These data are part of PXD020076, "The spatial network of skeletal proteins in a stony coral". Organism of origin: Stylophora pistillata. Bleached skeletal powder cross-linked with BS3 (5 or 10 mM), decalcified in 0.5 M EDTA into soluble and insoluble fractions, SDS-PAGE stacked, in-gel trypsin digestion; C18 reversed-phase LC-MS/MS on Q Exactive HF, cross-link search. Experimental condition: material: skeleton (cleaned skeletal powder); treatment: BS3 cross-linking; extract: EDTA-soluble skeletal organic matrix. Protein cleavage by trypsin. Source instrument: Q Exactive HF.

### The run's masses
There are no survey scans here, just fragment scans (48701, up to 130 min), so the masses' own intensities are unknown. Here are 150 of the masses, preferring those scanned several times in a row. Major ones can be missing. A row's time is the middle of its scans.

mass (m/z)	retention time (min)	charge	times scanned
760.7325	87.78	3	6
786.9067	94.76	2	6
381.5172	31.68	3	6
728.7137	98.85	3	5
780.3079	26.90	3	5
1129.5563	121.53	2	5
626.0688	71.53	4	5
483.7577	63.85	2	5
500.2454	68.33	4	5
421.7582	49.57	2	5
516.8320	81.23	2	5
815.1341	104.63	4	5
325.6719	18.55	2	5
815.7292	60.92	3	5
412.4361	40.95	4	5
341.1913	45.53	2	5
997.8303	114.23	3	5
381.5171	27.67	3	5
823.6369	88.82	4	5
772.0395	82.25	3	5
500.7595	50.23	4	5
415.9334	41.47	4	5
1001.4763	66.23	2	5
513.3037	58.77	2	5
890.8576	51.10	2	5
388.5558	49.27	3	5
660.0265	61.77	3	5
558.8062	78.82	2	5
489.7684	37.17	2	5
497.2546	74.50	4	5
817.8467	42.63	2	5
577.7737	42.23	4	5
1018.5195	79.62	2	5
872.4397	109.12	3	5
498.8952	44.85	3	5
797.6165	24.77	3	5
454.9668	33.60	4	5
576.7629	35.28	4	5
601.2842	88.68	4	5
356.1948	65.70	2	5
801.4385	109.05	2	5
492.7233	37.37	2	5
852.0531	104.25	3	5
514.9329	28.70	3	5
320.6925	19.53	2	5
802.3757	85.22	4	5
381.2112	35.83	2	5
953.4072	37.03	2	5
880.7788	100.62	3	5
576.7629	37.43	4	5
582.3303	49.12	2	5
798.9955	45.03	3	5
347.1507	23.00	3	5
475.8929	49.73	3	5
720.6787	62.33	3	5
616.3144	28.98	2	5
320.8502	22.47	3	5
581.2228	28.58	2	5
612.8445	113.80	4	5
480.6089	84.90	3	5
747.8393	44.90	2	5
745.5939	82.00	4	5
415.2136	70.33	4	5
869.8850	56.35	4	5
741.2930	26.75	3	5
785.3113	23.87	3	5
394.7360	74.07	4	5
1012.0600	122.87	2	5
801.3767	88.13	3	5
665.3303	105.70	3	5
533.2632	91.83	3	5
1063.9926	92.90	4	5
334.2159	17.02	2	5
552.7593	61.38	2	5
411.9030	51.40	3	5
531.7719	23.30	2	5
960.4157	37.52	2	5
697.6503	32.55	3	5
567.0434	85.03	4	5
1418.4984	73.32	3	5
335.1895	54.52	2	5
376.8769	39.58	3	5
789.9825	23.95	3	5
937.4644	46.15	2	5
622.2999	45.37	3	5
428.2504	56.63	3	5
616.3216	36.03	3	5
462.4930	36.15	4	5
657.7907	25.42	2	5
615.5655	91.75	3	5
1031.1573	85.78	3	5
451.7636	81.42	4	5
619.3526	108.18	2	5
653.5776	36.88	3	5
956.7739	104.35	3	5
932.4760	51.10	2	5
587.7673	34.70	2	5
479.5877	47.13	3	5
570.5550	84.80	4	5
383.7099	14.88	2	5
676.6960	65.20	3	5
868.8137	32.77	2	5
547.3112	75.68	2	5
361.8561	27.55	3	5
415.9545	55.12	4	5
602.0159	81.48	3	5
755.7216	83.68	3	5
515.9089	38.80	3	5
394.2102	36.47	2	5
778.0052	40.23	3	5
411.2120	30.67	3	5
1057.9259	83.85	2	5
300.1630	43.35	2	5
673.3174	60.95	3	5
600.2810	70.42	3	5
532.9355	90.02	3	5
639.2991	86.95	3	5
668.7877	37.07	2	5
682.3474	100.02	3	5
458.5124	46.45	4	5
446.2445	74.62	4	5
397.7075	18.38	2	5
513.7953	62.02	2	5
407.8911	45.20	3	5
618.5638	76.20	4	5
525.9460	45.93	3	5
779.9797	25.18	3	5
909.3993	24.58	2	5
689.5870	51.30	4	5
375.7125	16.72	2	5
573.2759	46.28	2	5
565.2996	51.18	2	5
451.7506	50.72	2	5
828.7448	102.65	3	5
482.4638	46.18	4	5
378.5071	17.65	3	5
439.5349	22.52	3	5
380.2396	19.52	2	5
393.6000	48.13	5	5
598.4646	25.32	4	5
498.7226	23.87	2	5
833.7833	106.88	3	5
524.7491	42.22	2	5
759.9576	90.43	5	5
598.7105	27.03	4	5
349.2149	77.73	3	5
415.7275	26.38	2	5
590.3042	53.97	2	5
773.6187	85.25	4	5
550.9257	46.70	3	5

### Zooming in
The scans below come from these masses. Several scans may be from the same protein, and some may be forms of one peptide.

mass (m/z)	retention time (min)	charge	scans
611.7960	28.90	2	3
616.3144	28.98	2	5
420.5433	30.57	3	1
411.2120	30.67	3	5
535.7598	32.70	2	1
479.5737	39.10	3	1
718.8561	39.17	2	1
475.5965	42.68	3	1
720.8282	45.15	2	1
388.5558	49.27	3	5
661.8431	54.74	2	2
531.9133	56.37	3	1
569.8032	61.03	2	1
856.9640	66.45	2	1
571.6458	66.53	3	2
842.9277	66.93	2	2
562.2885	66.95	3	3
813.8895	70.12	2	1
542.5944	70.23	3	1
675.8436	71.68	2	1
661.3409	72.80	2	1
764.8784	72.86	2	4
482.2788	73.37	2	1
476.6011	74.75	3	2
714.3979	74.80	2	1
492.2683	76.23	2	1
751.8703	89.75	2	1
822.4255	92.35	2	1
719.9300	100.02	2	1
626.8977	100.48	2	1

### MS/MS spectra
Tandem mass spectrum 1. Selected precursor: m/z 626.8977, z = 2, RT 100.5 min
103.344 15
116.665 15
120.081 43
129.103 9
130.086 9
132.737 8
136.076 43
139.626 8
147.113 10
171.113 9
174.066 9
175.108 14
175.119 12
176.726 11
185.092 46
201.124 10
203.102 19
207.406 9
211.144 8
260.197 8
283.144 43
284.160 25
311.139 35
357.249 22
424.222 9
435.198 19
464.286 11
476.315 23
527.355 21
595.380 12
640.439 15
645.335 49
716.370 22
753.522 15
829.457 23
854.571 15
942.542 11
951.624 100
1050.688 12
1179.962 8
Rank 1: TTVPTILGLPLK (0.99)
From: Apolipophorin (2, A0A2B4SDY5)
Fragment matches: 951.624 [y9] | 185.092 [b2-H2O] | 284.160 [b3-H2O] | 476.315 [y9++] | 357.249 [y3] | 527.355 [y5] | 203.102 [b2] | 854.571 [y8] | 640.439 [y6] | 753.522 [y7] | 175.108 [a2] | 595.380 [int(PTILGL)] | 1050.688 [y10] | 147.113 [y1] | 201.124 [int(TV)] | 129.103 [y1-H2O] | 130.086 [y1-NH3] | 171.113 [int(LG)] | 211.144 [int(LP)] | 260.197 [y2]

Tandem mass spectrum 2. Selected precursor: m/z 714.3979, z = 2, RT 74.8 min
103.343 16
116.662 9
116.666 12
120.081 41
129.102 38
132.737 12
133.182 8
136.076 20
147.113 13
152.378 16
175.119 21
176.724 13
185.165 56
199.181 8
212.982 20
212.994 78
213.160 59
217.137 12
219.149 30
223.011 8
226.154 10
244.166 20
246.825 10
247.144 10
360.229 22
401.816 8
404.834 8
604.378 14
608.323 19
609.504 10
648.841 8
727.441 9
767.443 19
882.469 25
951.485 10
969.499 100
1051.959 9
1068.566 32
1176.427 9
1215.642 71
Rank 1: LVFVSDYSITKR (0.99)
From: Deleted in malignant brain tumors 1 protein (Dmbt1, A0A2B4SUF2)
Fragment matches: 969.499 [y8] | 1215.642 [y10] | 213.160 [b2] | 185.165 [a2] | 120.081 [imm F] | 1068.566 [y9] | 219.149 [int(VF-CO)] | 882.469 [y7] | 360.229 [b3] | 175.119 [y1] | 136.076 [imm Y] | 767.443 [y6] | 608.323 [y10++] | 604.378 [y5] | 951.485 [y8-H2O] | 247.144 [int(VF)]

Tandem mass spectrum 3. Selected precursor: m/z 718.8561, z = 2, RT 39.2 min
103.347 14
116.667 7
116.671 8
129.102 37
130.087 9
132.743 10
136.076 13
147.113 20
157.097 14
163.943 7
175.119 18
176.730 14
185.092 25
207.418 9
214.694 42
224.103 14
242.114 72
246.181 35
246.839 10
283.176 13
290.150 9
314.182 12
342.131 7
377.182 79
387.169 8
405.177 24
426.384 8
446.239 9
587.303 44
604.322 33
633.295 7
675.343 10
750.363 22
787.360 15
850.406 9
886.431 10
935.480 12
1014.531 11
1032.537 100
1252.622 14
Rank 1: unassigned

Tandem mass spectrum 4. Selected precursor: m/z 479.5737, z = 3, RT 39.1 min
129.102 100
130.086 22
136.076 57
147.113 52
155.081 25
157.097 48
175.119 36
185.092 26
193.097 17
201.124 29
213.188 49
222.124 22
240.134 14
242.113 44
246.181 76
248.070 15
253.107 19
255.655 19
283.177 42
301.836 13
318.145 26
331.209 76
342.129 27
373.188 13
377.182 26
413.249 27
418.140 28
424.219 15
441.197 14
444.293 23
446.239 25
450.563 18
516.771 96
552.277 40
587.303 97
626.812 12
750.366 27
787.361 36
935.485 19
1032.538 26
Rank 1: unassigned

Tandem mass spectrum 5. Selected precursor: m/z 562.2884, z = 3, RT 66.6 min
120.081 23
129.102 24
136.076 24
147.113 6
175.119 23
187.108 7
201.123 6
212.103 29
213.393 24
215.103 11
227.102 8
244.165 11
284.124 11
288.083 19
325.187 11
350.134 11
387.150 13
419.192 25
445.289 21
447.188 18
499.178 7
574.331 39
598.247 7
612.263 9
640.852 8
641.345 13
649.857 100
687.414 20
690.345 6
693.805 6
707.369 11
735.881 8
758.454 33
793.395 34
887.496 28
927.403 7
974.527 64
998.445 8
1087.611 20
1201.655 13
Rank 1: VDGN(deam)PNLSAALEEAKR (0.99)
From: Thrombospondin-like protein (M1TA62)
Fragment matches: 649.857 [y12++] | 974.527 [y9] | 793.395 [y15++] | 212.103 [int(PN)] | 887.496 [y8] | 175.119 [y1] | 1087.611 [y10] | 288.083 [int(DGN(deam))] | 387.150 [b4] | 1201.655 [y11] | 641.345 [y12-NH3++] | 325.187 [int(PNL)] | 215.103 [b2] | 707.369 [y13++] | 640.852 [y12-H2O++] | 735.881 [y14++] | 598.247 [b6] | 187.108 [a2] | 201.123 [int(LS)]

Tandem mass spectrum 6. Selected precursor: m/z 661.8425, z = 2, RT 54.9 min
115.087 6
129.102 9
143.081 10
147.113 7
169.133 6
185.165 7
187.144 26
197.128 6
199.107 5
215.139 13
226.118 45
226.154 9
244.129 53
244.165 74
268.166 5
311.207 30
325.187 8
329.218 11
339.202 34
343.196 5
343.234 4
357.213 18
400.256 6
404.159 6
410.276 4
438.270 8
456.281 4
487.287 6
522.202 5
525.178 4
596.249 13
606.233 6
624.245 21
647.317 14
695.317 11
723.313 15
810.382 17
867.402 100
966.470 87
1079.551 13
Rank 1: AATIVGYC(cam)SGVPK (0.99)
From: Collagen triple helix repeat-containing protein 1 (Cthrc1, A0A2B4SSN4)
Fragment matches: 867.402 [y8] | 966.470 [y9] | 244.165 [y2] | 244.129 [b3] | 226.118 [b3-H2O] | 339.202 [b4-H2O] | 187.144 [int(TI-CO)] | 357.213 [b4] | 810.382 [y7] | 647.317 [y6] | 215.139 [int(TI)] | 1079.551 [y10] | 329.218 [a4] | 143.081 [b2] | 226.154 [y2-H2O] | 129.102 [y1-H2O] | 438.270 [b5-H2O] | 147.113 [y1] | 197.128 [int(VP)] | 487.287 [y5] | 400.256 [y4] | 115.087 [a2] | 404.159 [int(C(cam)SGV)] | 169.133 [int(VP-CO)] | 343.234 [y3] | 456.281 [b5]

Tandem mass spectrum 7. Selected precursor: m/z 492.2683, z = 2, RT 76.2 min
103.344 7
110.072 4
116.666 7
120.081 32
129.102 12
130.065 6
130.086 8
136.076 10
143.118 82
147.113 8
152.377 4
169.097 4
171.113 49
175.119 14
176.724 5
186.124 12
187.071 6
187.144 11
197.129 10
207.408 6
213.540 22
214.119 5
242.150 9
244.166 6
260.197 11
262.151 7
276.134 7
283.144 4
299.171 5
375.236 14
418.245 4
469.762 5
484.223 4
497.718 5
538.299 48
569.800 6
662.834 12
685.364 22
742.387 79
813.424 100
Rank 1: GLAGFYLSR (0.99)
From: Aminopeptidase N (ANPEP, A0A2B4S1I9)
Fragment matches: 813.424 [y7] | 143.118 [a2] | 742.387 [y6] | 171.113 [b2] | 538.299 [y4] | 120.081 [imm F] | 685.364 [y5] | 375.236 [y3] | 175.119 [y1] | 136.076 [imm Y] | 242.150 [b3] | 276.134 [int(AGF)] | 262.151 [y2] | 299.171 [b4]

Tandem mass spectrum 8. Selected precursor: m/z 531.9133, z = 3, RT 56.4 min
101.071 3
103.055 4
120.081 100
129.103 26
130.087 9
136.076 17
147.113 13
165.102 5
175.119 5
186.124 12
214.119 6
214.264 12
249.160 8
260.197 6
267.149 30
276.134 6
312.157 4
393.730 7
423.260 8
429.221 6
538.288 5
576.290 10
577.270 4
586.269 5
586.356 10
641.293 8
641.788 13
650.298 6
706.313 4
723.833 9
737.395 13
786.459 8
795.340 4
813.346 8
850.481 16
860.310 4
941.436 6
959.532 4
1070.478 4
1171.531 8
Rank 1: FFQTEKC(cam)DDYLK (0.99)
From: Deleted in malignant brain tumors 1 protein (Dmbt1, A0A2B4SUF2)
Fragment matches: 120.081 [imm F] | 267.149 [a2] | 129.103 [y1-H2O] | 136.076 [imm Y] | 641.788 [y10-NH3++] | 147.113 [y1] | 130.087 [y1-NH3] | 723.833 [y11++] | 641.293 [y10-H2O++] | 813.346 [y6] | 423.260 [y3] | 1171.531 [y9] | 260.197 [y2] | 650.298 [y10++] | 276.134 [int(FQ)] | 538.288 [y4] | 586.269 [y9++] | 795.340 [y6-H2O] | 1070.478 [y8] | 101.071 [imm Q]

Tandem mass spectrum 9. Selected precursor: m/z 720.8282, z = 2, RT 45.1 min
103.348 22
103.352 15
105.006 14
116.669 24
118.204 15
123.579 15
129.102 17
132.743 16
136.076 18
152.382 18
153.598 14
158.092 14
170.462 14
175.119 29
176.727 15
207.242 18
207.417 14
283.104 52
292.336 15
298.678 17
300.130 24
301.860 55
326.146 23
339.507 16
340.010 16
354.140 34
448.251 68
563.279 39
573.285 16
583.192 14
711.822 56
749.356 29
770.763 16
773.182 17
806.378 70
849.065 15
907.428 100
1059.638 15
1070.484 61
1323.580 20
Rank 1: QGNAYTGWN(deam)SVSR (0.99)
From: Collagen triple helix repeat-containing protein 1 (Cthrc1, A0A2B4SSN4)
Fragment matches: 907.428 [y8] | 806.378 [y7] | 448.251 [y4] | 1070.484 [y9] | 711.822 [parent-H2O++] | 283.104 [b3-NH3] | 563.279 [y5] | 354.140 [b4-NH3] | 749.356 [y6] | 175.119 [y1] | 300.130 [b3] | 136.076 [imm Y] | 158.092 [a2]

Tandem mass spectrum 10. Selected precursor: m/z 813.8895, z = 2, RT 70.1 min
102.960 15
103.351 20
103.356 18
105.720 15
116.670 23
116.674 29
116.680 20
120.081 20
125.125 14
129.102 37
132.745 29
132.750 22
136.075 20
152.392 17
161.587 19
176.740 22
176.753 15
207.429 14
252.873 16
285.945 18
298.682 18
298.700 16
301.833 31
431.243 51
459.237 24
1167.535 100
Rank 1: KGC(cam)IPQFFC(cam)AQNR picked at isotope +1 (0.60)
From: Deleted in malignant brain tumors 1 protein (Dmbt1, A0A2B4SUF2), if the peptide is right
Fragment matches: 1167.535 [y9] | 431.243 [a4] | 459.237 [b4] | 120.081 [imm F]

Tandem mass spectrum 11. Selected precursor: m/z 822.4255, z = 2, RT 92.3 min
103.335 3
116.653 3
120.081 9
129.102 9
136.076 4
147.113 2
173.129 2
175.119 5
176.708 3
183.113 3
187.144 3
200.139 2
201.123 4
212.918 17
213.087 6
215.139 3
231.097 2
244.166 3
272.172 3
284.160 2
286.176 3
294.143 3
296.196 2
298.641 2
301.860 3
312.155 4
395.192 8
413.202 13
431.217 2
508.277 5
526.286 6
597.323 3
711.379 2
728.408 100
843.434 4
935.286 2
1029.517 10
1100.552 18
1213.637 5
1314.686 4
Rank 1: ETVTIAWDPPVYPR (0.99)
From: Protein sidekick-1 (SDK1, A0A2B4RTV5)
Fragment matches: 728.408 [y6] | 1100.552 [y9] | 413.202 [b4-H2O] | 1029.517 [y8] | 526.286 [b5-H2O] | 213.087 [b2-H2O] | 175.119 [y1] | 1213.637 [y10] | 312.155 [b3-H2O] | 843.434 [y7] | 1314.686 [y11] | 201.123 [int(TV)] | 136.076 [imm Y] | 215.139 [int(TI)] | 187.144 [int(TI-CO)] | 272.172 [y2] | 183.113 [int(TV-H2O)] | 597.323 [b6-H2O] | 286.176 [int(TIA)] | 231.097 [b2] | 173.129 [int(TV-CO)] | 431.217 [b4] | 711.379 [y6-NH3]

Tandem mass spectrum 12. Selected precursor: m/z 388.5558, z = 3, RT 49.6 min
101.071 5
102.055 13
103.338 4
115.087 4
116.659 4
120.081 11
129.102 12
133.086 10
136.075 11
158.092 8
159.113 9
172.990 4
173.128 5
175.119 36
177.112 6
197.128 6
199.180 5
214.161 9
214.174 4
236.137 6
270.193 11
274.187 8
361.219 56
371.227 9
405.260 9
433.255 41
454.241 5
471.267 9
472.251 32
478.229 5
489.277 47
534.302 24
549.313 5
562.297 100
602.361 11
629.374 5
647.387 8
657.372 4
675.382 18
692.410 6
Rank 1: RIYELQSVR (0.99)
From: Thrombospondin-like protein (M1TA62)
Fragment matches: 562.297 [b4] | 361.219 [y3] | 489.277 [y4] | 433.255 [b3] | 175.119 [y1] | 472.251 [y4-NH3] | 534.302 [a4] | 675.382 [b5] | 102.055 [imm E] | 136.075 [imm Y] | 270.193 [b2] | 602.361 [y5] | 471.267 [y4-H2O] | 405.260 [a3] | 274.187 [y2] | 647.387 [a5] | 158.092 [y1-NH3] | 236.137 [y4-H2O++] | 101.071 [imm Q] | 657.372 [b5-H2O]

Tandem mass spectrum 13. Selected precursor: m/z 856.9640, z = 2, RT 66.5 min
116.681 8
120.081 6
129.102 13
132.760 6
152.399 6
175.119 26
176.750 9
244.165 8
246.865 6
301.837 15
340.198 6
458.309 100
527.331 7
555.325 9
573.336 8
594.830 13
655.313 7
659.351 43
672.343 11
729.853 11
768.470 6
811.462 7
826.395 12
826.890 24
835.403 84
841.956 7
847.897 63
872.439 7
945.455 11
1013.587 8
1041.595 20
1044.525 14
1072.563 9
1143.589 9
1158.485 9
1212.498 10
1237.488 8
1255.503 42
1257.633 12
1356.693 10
Rank 1: SLRVNVVC(cam)LPQQGSR (0.75)
Fragment matches: 175.119 [y1] | 1041.595 [b9] | 1044.525 [y9] | 1257.633 [y11] | 672.343 [y6] | 945.455 [y8] | 1356.693 [y12] | 1143.589 [y10] | 1013.587 [a9] | 655.313 [y6-NH3] | 768.470 [b7] | 340.198 [b3-NH3]

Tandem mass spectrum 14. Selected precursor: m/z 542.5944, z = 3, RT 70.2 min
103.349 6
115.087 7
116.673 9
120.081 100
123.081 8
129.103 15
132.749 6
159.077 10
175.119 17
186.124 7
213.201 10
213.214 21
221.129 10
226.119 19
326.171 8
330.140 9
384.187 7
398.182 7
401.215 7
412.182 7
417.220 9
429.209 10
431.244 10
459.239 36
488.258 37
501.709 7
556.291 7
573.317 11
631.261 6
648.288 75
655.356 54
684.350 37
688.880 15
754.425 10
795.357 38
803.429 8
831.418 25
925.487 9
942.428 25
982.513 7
Rank 1: KGC(cam)IPQFFC(cam)AQNR (0.99)
From: Deleted in malignant brain tumors 1 protein (Dmbt1, A0A2B4SUF2)
Fragment matches: 120.081 [imm F] | 648.288 [y5] | 795.357 [y6] | 488.258 [y4] | 684.350 [b6] | 459.239 [b4] | 831.418 [b7] | 942.428 [y7] | 226.119 [int(PQ)] | 175.119 [y1] | 431.244 [a4] | 417.220 [y3] | 803.429 [a7] | 556.291 [b5] | 398.182 [y6++] | 186.124 [b2] | 631.261 [y5-NH3]

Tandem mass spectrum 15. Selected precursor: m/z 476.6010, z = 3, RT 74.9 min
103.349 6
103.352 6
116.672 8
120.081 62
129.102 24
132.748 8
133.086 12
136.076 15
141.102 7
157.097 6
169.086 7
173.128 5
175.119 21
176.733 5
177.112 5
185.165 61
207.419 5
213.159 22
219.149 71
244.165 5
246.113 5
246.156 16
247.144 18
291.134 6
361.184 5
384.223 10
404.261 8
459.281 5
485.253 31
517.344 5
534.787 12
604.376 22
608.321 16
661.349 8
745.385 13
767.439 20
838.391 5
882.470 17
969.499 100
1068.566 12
Same neutral mass as scan 2, in a different charge state and at about the same time. The peaks in common include that scan's b2, y1, y5, y6, y7, y8, y9 and y10++.
Rank 1: LVFVSDYSITKR (0.99)
From: Deleted in malignant brain tumors 1 protein (Dmbt1, A0A2B4SUF2)
Fragment matches: 969.499 [y8] | 219.149 [int(VF-CO)] | 120.081 [imm F] | 185.165 [a2] | 485.253 [y8++] | 213.159 [b2] | 604.376 [y5] | 175.119 [y1] | 767.439 [y6] | 247.144 [int(VF)] | 882.470 [y7] | 608.321 [y10++] | 136.076 [imm Y] | 534.787 [y9++] | 1068.566 [y9] | 384.223 [y6++] | 404.261 [y3] | 661.349 [b6] | 517.344 [y4]

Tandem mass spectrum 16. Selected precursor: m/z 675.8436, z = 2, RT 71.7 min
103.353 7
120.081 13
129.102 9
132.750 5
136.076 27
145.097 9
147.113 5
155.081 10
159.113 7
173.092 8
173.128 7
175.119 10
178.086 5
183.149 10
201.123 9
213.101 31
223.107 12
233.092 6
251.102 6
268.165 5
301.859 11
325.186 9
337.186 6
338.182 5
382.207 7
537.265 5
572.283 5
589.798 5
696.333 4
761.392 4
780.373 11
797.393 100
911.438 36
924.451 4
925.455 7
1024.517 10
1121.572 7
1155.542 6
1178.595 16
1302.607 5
Rank 1: TAGPLNPQSFYR (0.99)
From: Protein sidekick-1 (SDK1, A0A2B4RTV5)
Fragment matches: 797.393 [y6] | 911.438 [y7] | 136.076 [imm Y] | 1178.595 [y10] | 120.081 [imm F] | 780.373 [y6-NH3] | 155.081 [b2-H2O] | 1024.517 [y8] | 175.119 [y1] | 325.186 [int(PLN)] | 145.097 [a2] | 173.092 [b2] | 382.207 [int(GPLN)] | 1121.572 [y9] | 537.265 [b6-NH3] | 572.283 [y4] | 268.165 [int(GPL)] | 589.798 [y10++] | 338.182 [y2] | 761.392 [b8-H2O]

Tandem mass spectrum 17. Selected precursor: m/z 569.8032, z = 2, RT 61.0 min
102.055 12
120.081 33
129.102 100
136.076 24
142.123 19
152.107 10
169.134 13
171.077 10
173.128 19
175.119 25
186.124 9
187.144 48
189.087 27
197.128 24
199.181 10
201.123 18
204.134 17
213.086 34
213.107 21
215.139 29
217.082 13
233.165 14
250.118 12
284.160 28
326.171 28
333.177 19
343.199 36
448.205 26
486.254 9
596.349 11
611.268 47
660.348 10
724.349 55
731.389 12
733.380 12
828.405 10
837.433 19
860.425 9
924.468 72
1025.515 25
Rank 1: LTSLLYDEGK (0.99)
From: Aminopeptidase N (ANPEP, A0A2B4S1I9)
Fragment matches: 129.102 [y1-H2O] | 924.468 [y8] | 724.349 [y6] | 187.144 [a2] | 611.268 [y5] | 215.139 [b2] | 284.160 [b3-H2O] | 189.087 [int(TS)] | 448.205 [y4] | 1025.515 [y9] | 136.076 [imm Y] | 197.128 [b2-H2O] | 837.433 [y7] | 173.128 [int(SL-CO)] | 333.177 [y3] | 201.123 [int(SL)] | 204.134 [y2] | 102.055 [imm E] | 171.077 [int(TS-H2O)] | 186.124 [y2-H2O]

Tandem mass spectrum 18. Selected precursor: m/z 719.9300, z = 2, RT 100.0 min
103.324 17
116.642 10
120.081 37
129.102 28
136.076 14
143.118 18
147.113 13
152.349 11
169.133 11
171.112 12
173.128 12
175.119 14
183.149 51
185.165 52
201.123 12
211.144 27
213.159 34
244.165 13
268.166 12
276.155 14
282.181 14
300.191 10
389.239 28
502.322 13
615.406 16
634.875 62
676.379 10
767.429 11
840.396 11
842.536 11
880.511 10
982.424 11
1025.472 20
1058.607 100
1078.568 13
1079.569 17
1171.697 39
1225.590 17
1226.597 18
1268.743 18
Rank 1: GLPLSENILILEK (0.99)
From: receptor protein-tyrosine kinase (FGFR2, A0A2B4SU28)
Fragment matches: 1058.607 [y9] | 634.875 [y11++] | 183.149 [int(LP-CO)] | 1171.697 [y10] | 129.102 [y1-H2O] | 389.239 [y3] | 211.144 [int(LP)] | 1268.743 [y11] | 143.118 [a2] | 615.406 [y5] | 276.155 [y2] | 502.322 [y4] | 147.113 [y1] | 171.112 [b2] | 173.128 [int(LS-CO)] | 268.166 [b3] | 201.123 [int(LS)] | 842.536 [y7]

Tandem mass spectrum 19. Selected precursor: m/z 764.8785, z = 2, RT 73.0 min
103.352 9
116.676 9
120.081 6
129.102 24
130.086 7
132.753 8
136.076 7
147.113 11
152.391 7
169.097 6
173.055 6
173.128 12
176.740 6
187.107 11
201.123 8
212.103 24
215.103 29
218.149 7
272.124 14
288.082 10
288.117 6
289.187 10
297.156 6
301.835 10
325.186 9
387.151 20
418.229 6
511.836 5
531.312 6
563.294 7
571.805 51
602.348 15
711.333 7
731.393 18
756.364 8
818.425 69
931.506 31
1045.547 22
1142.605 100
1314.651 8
Rank 1: VDGDPNLSAALEEAK (0.85)
From: Hemicentin-1 (HMCN1, A0A2B4SKM3)
Fragment matches: 1142.605 [y11] | 818.425 [y8] | 571.805 [y11++] | 931.506 [y9] | 215.103 [b2] | 129.102 [y1-H2O] | 212.103 [int(PN)] | 1045.547 [y10] | 387.151 [b4] | 731.393 [y7] | 272.124 [b3] | 147.113 [y1] | 187.107 [a2] | 288.082 [int(DGD)] | 325.186 [int(PNL)] | 201.123 [y2-NH3] | 756.364 [parent-NH3++] | 1314.651 [y13] | 563.294 [y11-NH3++] | 711.333 [b7] | 218.149 [y2] | 130.086 [y1-NH3] | 173.055 [int(DG)]

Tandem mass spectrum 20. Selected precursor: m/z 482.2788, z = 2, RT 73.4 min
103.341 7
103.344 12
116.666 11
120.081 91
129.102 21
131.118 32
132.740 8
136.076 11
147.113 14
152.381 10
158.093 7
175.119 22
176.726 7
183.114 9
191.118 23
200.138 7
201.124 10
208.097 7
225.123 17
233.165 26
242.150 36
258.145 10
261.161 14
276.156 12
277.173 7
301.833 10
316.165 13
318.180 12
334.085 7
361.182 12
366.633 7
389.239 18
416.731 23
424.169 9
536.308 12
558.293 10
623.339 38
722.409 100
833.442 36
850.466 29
Rank 1: IQVSFLEK (0.99)
From: Protein sidekick-1 (SDK1, A0A2B4RTV5)
Fragment matches: 722.409 [y6] | 120.081 [imm F] | 623.339 [y5] | 833.442 [y7-NH3] | 242.150 [b2] | 850.466 [y7] | 233.165 [int(FL-CO)] | 416.731 [y7-H2O++] | 129.102 [y1-H2O] | 389.239 [y3] | 225.123 [b2-NH3] | 147.113 [y1] | 261.161 [int(FL)] | 536.308 [y4] | 276.156 [y2] | 258.145 [y2-H2O] | 558.293 [b5-NH3]

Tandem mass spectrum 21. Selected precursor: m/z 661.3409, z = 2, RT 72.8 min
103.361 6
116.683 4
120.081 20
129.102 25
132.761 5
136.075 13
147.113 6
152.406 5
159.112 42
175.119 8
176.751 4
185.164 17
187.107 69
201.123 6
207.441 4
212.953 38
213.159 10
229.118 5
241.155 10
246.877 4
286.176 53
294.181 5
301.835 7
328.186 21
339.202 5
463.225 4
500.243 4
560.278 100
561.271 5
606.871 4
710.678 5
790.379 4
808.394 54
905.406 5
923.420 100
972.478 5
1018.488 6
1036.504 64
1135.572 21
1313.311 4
Rank 1: SVVLDFTPGSSGR (0.99)
From: Protein sidekick-1 (SDK1, A0A2B4RTV5)
Fragment matches: 560.278 [y6] | 923.420 [y9] | 187.107 [b2] | 1036.504 [y10] | 808.394 [y8] | 286.176 [b3] | 159.112 [a2] | 328.186 [int(VLD)] | 1135.572 [y11] | 120.081 [imm F] | 185.164 [int(VL-CO)] | 213.159 [int(VL)] | 175.119 [y1] | 201.123 [int(LD-CO)] | 1018.488 [y10-H2O] | 229.118 [int(LD)] | 905.406 [y9-H2O] | 463.225 [y5] | 790.379 [y8-H2O]

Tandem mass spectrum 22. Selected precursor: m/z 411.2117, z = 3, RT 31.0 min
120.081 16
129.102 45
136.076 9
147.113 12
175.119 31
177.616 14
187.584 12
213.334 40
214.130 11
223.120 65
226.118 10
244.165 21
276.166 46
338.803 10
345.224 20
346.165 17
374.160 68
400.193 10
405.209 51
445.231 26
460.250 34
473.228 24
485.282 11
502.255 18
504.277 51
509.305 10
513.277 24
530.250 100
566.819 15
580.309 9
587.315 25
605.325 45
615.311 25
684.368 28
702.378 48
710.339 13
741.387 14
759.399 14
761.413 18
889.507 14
Rank 1: RGC(cam)VGPTVETR (0.99)
From: Thrombospondin-like protein (M1TA62)
Fragment matches: 530.250 [b5] | 374.160 [b3] | 504.277 [y4] | 405.209 [y3] | 702.378 [y6] | 276.166 [y2] | 605.325 [y5] | 175.119 [y1] | 684.368 [y6-H2O] | 445.231 [a4] | 587.315 [y5-H2O] | 473.228 [b4] | 502.255 [a5] | 346.165 [a3] | 741.387 [y7-H2O] | 759.399 [y7] | 710.339 [b7-H2O] | 187.584 [b3++] | 214.130 [b2]

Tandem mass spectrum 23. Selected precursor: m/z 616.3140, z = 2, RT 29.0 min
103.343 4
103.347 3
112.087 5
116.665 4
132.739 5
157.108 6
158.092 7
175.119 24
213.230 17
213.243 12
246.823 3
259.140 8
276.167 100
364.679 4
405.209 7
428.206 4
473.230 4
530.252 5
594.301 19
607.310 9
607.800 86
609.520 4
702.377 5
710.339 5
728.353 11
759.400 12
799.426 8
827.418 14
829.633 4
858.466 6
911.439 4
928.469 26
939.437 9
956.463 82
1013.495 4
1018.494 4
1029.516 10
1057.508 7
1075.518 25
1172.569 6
Same neutral mass as scan 22, at another charge, but 2 min earlier. Recurring here: scan 22's b4, b5, y1, y2, y3, y6 and y7.
Rank 1: RGC(cam)VGPTVETR (0.99)
From: Thrombospondin-like protein (M1TA62)
Fragment matches: 276.167 [y2] | 607.800 [parent-NH3++] | 956.463 [b9] | 928.469 [a9] | 1075.518 [y10] | 175.119 [y1] | 827.418 [b8] | 759.400 [y7] | 728.353 [b7] | 1029.516 [a10] | 939.437 [b9-NH3] | 607.310 [parent-H2O++] | 259.140 [y2-NH3] | 799.426 [a8] | 1057.508 [b10] | 405.209 [y3] | 158.092 [y1-NH3] | 157.108 [y1-H2O] | 858.466 [y8] | 702.377 [y6] | 530.252 [b5] | 112.087 [imm R-NH3] | 710.339 [b7-H2O] | 364.679 [b7++] | 473.230 [b4] | 1018.494 [y9]

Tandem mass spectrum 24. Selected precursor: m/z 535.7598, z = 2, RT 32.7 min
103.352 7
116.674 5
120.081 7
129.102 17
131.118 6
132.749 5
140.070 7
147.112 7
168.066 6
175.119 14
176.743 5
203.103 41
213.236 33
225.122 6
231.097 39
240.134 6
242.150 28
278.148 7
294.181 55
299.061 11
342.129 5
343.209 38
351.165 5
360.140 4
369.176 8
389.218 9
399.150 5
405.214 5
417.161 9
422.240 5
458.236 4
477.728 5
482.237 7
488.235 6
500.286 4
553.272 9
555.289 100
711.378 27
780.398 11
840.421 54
Rank 1: TEEGVPDAPR (0.99)
From: Protein sidekick-1 (SDK1, A0A2B4RTV5)
Fragment matches: 555.289 [y5] | 840.421 [y8] | 203.103 [a2] | 231.097 [b2] | 343.209 [y3] | 711.378 [y7] | 175.119 [y1] | 417.161 [b4] | 369.176 [int(GVPD)] | 278.148 [y5++] | 342.129 [b3-H2O] | 399.150 [b4-H2O] | 458.236 [y4] | 360.140 [b3]

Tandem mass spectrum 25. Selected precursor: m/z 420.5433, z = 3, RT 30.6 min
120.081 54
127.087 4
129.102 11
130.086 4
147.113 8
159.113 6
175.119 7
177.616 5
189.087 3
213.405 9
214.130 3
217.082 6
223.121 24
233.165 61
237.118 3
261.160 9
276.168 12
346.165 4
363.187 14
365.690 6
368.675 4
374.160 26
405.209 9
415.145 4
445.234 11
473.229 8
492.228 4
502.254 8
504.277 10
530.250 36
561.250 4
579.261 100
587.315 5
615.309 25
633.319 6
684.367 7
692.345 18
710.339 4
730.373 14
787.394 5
Against scan 23, the neutral mass is about 27.99 Da heavier. The peaks in common include scan 23's b4, b5, y1, y2 and y3. Shifted by that mass: that scan's y6 to 730.373, y7 to 787.394.
Rank 1: RGC(cam)VGPT(fo)VETR (0.90)
From: Thrombospondin-like protein (M1TA62)
Fragment matches: 530.250 [b5] | 374.160 [b3] | 615.309 [y5-H2O] | 730.373 [y6] | 276.168 [y2] | 445.234 [a4] | 504.277 [y4] | 405.209 [y3] | 502.254 [a5] | 473.229 [b4] | 175.119 [y1] | 365.690 [y6++] | 633.319 [y5] | 787.394 [y7] | 346.165 [a3] | 237.118 [b4++] | 214.130 [b2]

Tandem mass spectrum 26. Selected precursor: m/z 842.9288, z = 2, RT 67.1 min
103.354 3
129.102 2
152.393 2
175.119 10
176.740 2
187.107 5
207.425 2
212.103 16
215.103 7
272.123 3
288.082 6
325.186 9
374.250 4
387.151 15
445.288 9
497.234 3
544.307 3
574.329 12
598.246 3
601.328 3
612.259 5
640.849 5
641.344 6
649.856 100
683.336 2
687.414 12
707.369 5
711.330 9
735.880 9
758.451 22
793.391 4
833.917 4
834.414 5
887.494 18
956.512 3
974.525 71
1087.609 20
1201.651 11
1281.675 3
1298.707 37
Same neutral mass as scan 5, at another charge. Recurring here: scan 5's y8, y9, y10, y11, y12++, y13++, y14++ and y15++.
Rank 1: VDGN(deam)PNLSAALEEAKR (0.99)
From: Thrombospondin-like protein (M1TA62)
Fragment matches: 649.856 [y12++] | 974.525 [y9] | 1298.707 [y12] | 1087.609 [y10] | 887.494 [y8] | 212.103 [int(PN)] | 387.151 [b4] | 1201.651 [y11] | 175.119 [y1] | 325.186 [int(PNL)] | 735.880 [y14++] | 711.330 [b7] | 215.103 [b2] | 641.344 [y12-NH3++] | 288.082 [int(DGN(deam))] | 834.414 [parent-NH3++] | 707.369 [y13++] | 187.107 [a2] | 640.849 [y12-H2O++] | 793.391 [y15++] | 374.250 [y3] | 833.917 [parent-H2O++] | 601.328 [y11++] | 544.307 [y10++] | 1281.675 [y12-NH3] | 598.246 [b6] | 956.512 [y9-H2O] | 272.123 [b3] | 683.336 [a7]

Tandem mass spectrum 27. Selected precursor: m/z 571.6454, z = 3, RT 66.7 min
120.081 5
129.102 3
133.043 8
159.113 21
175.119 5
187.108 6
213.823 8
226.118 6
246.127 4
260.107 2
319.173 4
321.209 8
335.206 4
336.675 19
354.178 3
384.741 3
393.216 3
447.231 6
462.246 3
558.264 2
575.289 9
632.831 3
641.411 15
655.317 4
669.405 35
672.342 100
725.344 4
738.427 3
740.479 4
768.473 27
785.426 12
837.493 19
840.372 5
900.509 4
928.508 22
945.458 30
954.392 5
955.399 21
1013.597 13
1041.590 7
Rank 1: SLRVNVVC(cam)LPQQGSR (0.75)
Fragment matches: 672.342 [y6] | 669.405 [b6] | 945.458 [y8] | 768.473 [b7] | 928.508 [b8] | 336.675 [y6++] | 641.411 [a6] | 1013.597 [a9] | 785.426 [y7] | 575.289 [y5] | 133.043 [imm C(cam)] | 1041.590 [b9] | 226.118 [int(PQ)] | 447.231 [y4] | 175.119 [y1] | 740.479 [a7] | 319.173 [y3] | 335.206 [b6++] | 655.317 [y6-NH3] | 900.509 [a8] | 384.741 [b7++] | 393.216 [y7++] | 354.178 [int(PQQ)] | 558.264 [y5-NH3] | 260.107 [int(VC(cam))]

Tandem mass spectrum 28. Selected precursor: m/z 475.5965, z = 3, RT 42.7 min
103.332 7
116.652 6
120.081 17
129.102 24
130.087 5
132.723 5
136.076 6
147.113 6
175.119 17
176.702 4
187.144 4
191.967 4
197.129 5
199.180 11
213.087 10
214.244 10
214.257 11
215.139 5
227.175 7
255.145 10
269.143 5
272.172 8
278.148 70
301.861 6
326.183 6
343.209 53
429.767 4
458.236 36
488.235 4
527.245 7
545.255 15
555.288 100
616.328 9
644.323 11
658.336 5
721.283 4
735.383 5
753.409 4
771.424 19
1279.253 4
Against scan 24, the neutral mass is about 354.26 Da heavier. Shared peaks include that scan's y1, y3, y4, y5 and y5++. Shifted by that mass: that scan's b4 to 771.424 (b7 here).
Rank 1: LIKTEEGVPDAPR (0.99)
From: Protein sidekick-1 (SDK1, A0A2B4RTV5)
Fragment matches: 555.288 [y5] | 278.148 [y5++] | 343.209 [y3] | 458.236 [y4] | 771.424 [b7] | 175.119 [y1] | 199.180 [a2] | 255.145 [y2-NH3] | 213.087 [int(PD)] | 272.172 [y2] | 527.245 [y10-NH3++] | 227.175 [b2] | 326.183 [y3-NH3] | 269.143 [y5-H2O++] | 197.129 [int(VP)] | 488.235 [int(KTEE)] | 753.409 [b7-H2O]

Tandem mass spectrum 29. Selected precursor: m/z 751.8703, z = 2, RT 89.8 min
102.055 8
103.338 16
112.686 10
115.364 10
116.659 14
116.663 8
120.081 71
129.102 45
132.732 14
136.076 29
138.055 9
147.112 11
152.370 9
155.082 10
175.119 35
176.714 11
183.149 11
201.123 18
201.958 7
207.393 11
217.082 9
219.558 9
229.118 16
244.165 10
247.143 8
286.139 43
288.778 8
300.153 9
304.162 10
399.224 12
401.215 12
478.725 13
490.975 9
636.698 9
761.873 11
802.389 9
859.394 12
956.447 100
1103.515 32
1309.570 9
Rank 1: VEGLFPGESYTFR picked at isotope +1 (0.99)
From: Protein sidekick-1 (SDK1, A0A2B4RTV5)
Fragment matches: 956.447 [y8] | 120.081 [imm F] | 286.139 [b3] | 175.119 [y1] | 1103.515 [y9] | 136.076 [imm Y] | 201.123 [a2] | 229.118 [b2] | 478.725 [y8++] | 399.224 [b4] | 859.394 [y7] | 155.082 [int(PG)] | 300.153 [int(EGL)] | 217.082 [int(ES)] | 102.055 [imm E]

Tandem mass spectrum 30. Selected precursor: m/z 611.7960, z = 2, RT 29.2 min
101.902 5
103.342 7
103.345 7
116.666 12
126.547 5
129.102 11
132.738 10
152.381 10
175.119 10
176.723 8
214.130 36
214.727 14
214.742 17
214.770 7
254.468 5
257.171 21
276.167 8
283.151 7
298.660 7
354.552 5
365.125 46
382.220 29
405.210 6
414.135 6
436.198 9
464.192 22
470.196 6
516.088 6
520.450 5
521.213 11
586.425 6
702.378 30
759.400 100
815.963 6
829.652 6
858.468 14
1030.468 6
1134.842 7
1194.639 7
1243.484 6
Relative to scan 22, the neutral mass is about 9.04 Da lighter. The peaks in common include that scan's b2, y1, y2, y3, y6 and y7. Shifted by that mass: scan 22's b3 to 365.125, b4 to 464.192, b5 to 521.213.
Rank 1: RGC(triox)VGPTVETR (0.85)
From: Thrombospondin-like protein (M1TA62)
Fragment matches: 759.400 [y7] | 365.125 [b3] | 214.130 [b2] | 702.378 [y6] | 464.192 [b4] | 858.468 [y8] | 521.213 [b5] | 175.119 [y1] | 436.198 [a4] | 276.167 [y2] | 1030.468 [b10-H2O] | 405.210 [y3]

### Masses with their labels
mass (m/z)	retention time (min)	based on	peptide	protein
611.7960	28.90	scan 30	RGC(triox)VGPTVETR	Thrombospondin-like protein (M1TA62)
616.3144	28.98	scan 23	RGC(cam)VGPTVETR	Thrombospondin-like protein (M1TA62)
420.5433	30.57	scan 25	RGC(cam)VGPT(fo)VETR	Thrombospondin-like protein (M1TA62)
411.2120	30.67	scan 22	RGC(cam)VGPTVETR	Thrombospondin-like protein (M1TA62)
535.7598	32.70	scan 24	TEEGVPDAPR	SDK1
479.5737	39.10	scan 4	unlabelled	-
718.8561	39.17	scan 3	unlabelled	-
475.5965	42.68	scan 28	LIKTEEGVPDAPR	SDK1
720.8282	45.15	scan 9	QGNAYTGWN(deam)SVSR	Cthrc1
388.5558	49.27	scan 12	RIYELQSVR	Thrombospondin-like protein (M1TA62)
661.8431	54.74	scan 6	AATIVGYC(cam)SGVPK	Cthrc1
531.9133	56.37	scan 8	FFQTEKC(cam)DDYLK	Dmbt1
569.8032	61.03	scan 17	LTSLLYDEGK	ANPEP
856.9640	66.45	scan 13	SLRVNVVC(cam)LPQQGSR (uncertain)	-
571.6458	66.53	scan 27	SLRVNVVC(cam)LPQQGSR (uncertain)	-
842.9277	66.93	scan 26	VDGN(deam)PNLSAALEEAKR	Thrombospondin-like protein (M1TA62)
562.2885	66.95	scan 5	VDGN(deam)PNLSAALEEAKR	Thrombospondin-like protein (M1TA62)
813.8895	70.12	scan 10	KGC(cam)IPQFFC(cam)AQNR picked at isotope +1 (uncertain)	Dmbt1, if the peptide is right
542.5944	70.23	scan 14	KGC(cam)IPQFFC(cam)AQNR	Dmbt1
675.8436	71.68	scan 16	TAGPLNPQSFYR	SDK1
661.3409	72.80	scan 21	SVVLDFTPGSSGR	SDK1
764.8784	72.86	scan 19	VDGDPNLSAALEEAK	HMCN1
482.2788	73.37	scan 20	IQVSFLEK	SDK1
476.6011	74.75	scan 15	LVFVSDYSITKR	Dmbt1
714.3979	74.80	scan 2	LVFVSDYSITKR	Dmbt1
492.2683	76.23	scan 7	GLAGFYLSR	ANPEP
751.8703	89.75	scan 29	VEGLFPGESYTFR picked at isotope +1	SDK1
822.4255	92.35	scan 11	ETVTIAWDPPVYPR	SDK1
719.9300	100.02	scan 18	GLPLSENILILEK	FGFR2
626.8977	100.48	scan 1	TTVPTILGLPLK	Apolipophorin (A0A2B4SDY5)

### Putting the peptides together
- Scans 2, 8, 14 and 15: 3 peptides of Deleted in malignant brain tumors 1 protein (Dmbt1, A0A2B4SUF2). These scans cover residues 91-103, 304-315 and 372-383 of its 517 residues. Scan 10 may belong here too.
- Scans 5, 12, 22, 23, 25, 26 and 30: 3 peptides of Thrombospondin-like protein (M1TA62). These scans cover residues 62-85 and 207-217 of its 279 residues.
- Scans 6 and 9: 2 peptides of Collagen triple helix repeat-containing protein 1 (Cthrc1, A0A2B4SSN4). These scans cover residues 162-174 and 191-203 of its 213 residues.
- Scans 7 and 17: 2 peptides of Aminopeptidase N (ANPEP, A0A2B4S1I9). These scans cover residues 222-230 and 394-403 of its 1033 residues.
- Scans 11, 16, 20, 21, 24, 28 and 29: 7 peptides of Protein sidekick-1 (SDK1, A0A2B4RTV5). These scans cover residues 65-72, 841-853, 963-975, 1274-1287, 1322-1333 and 1424-1436 of its 2838 residues.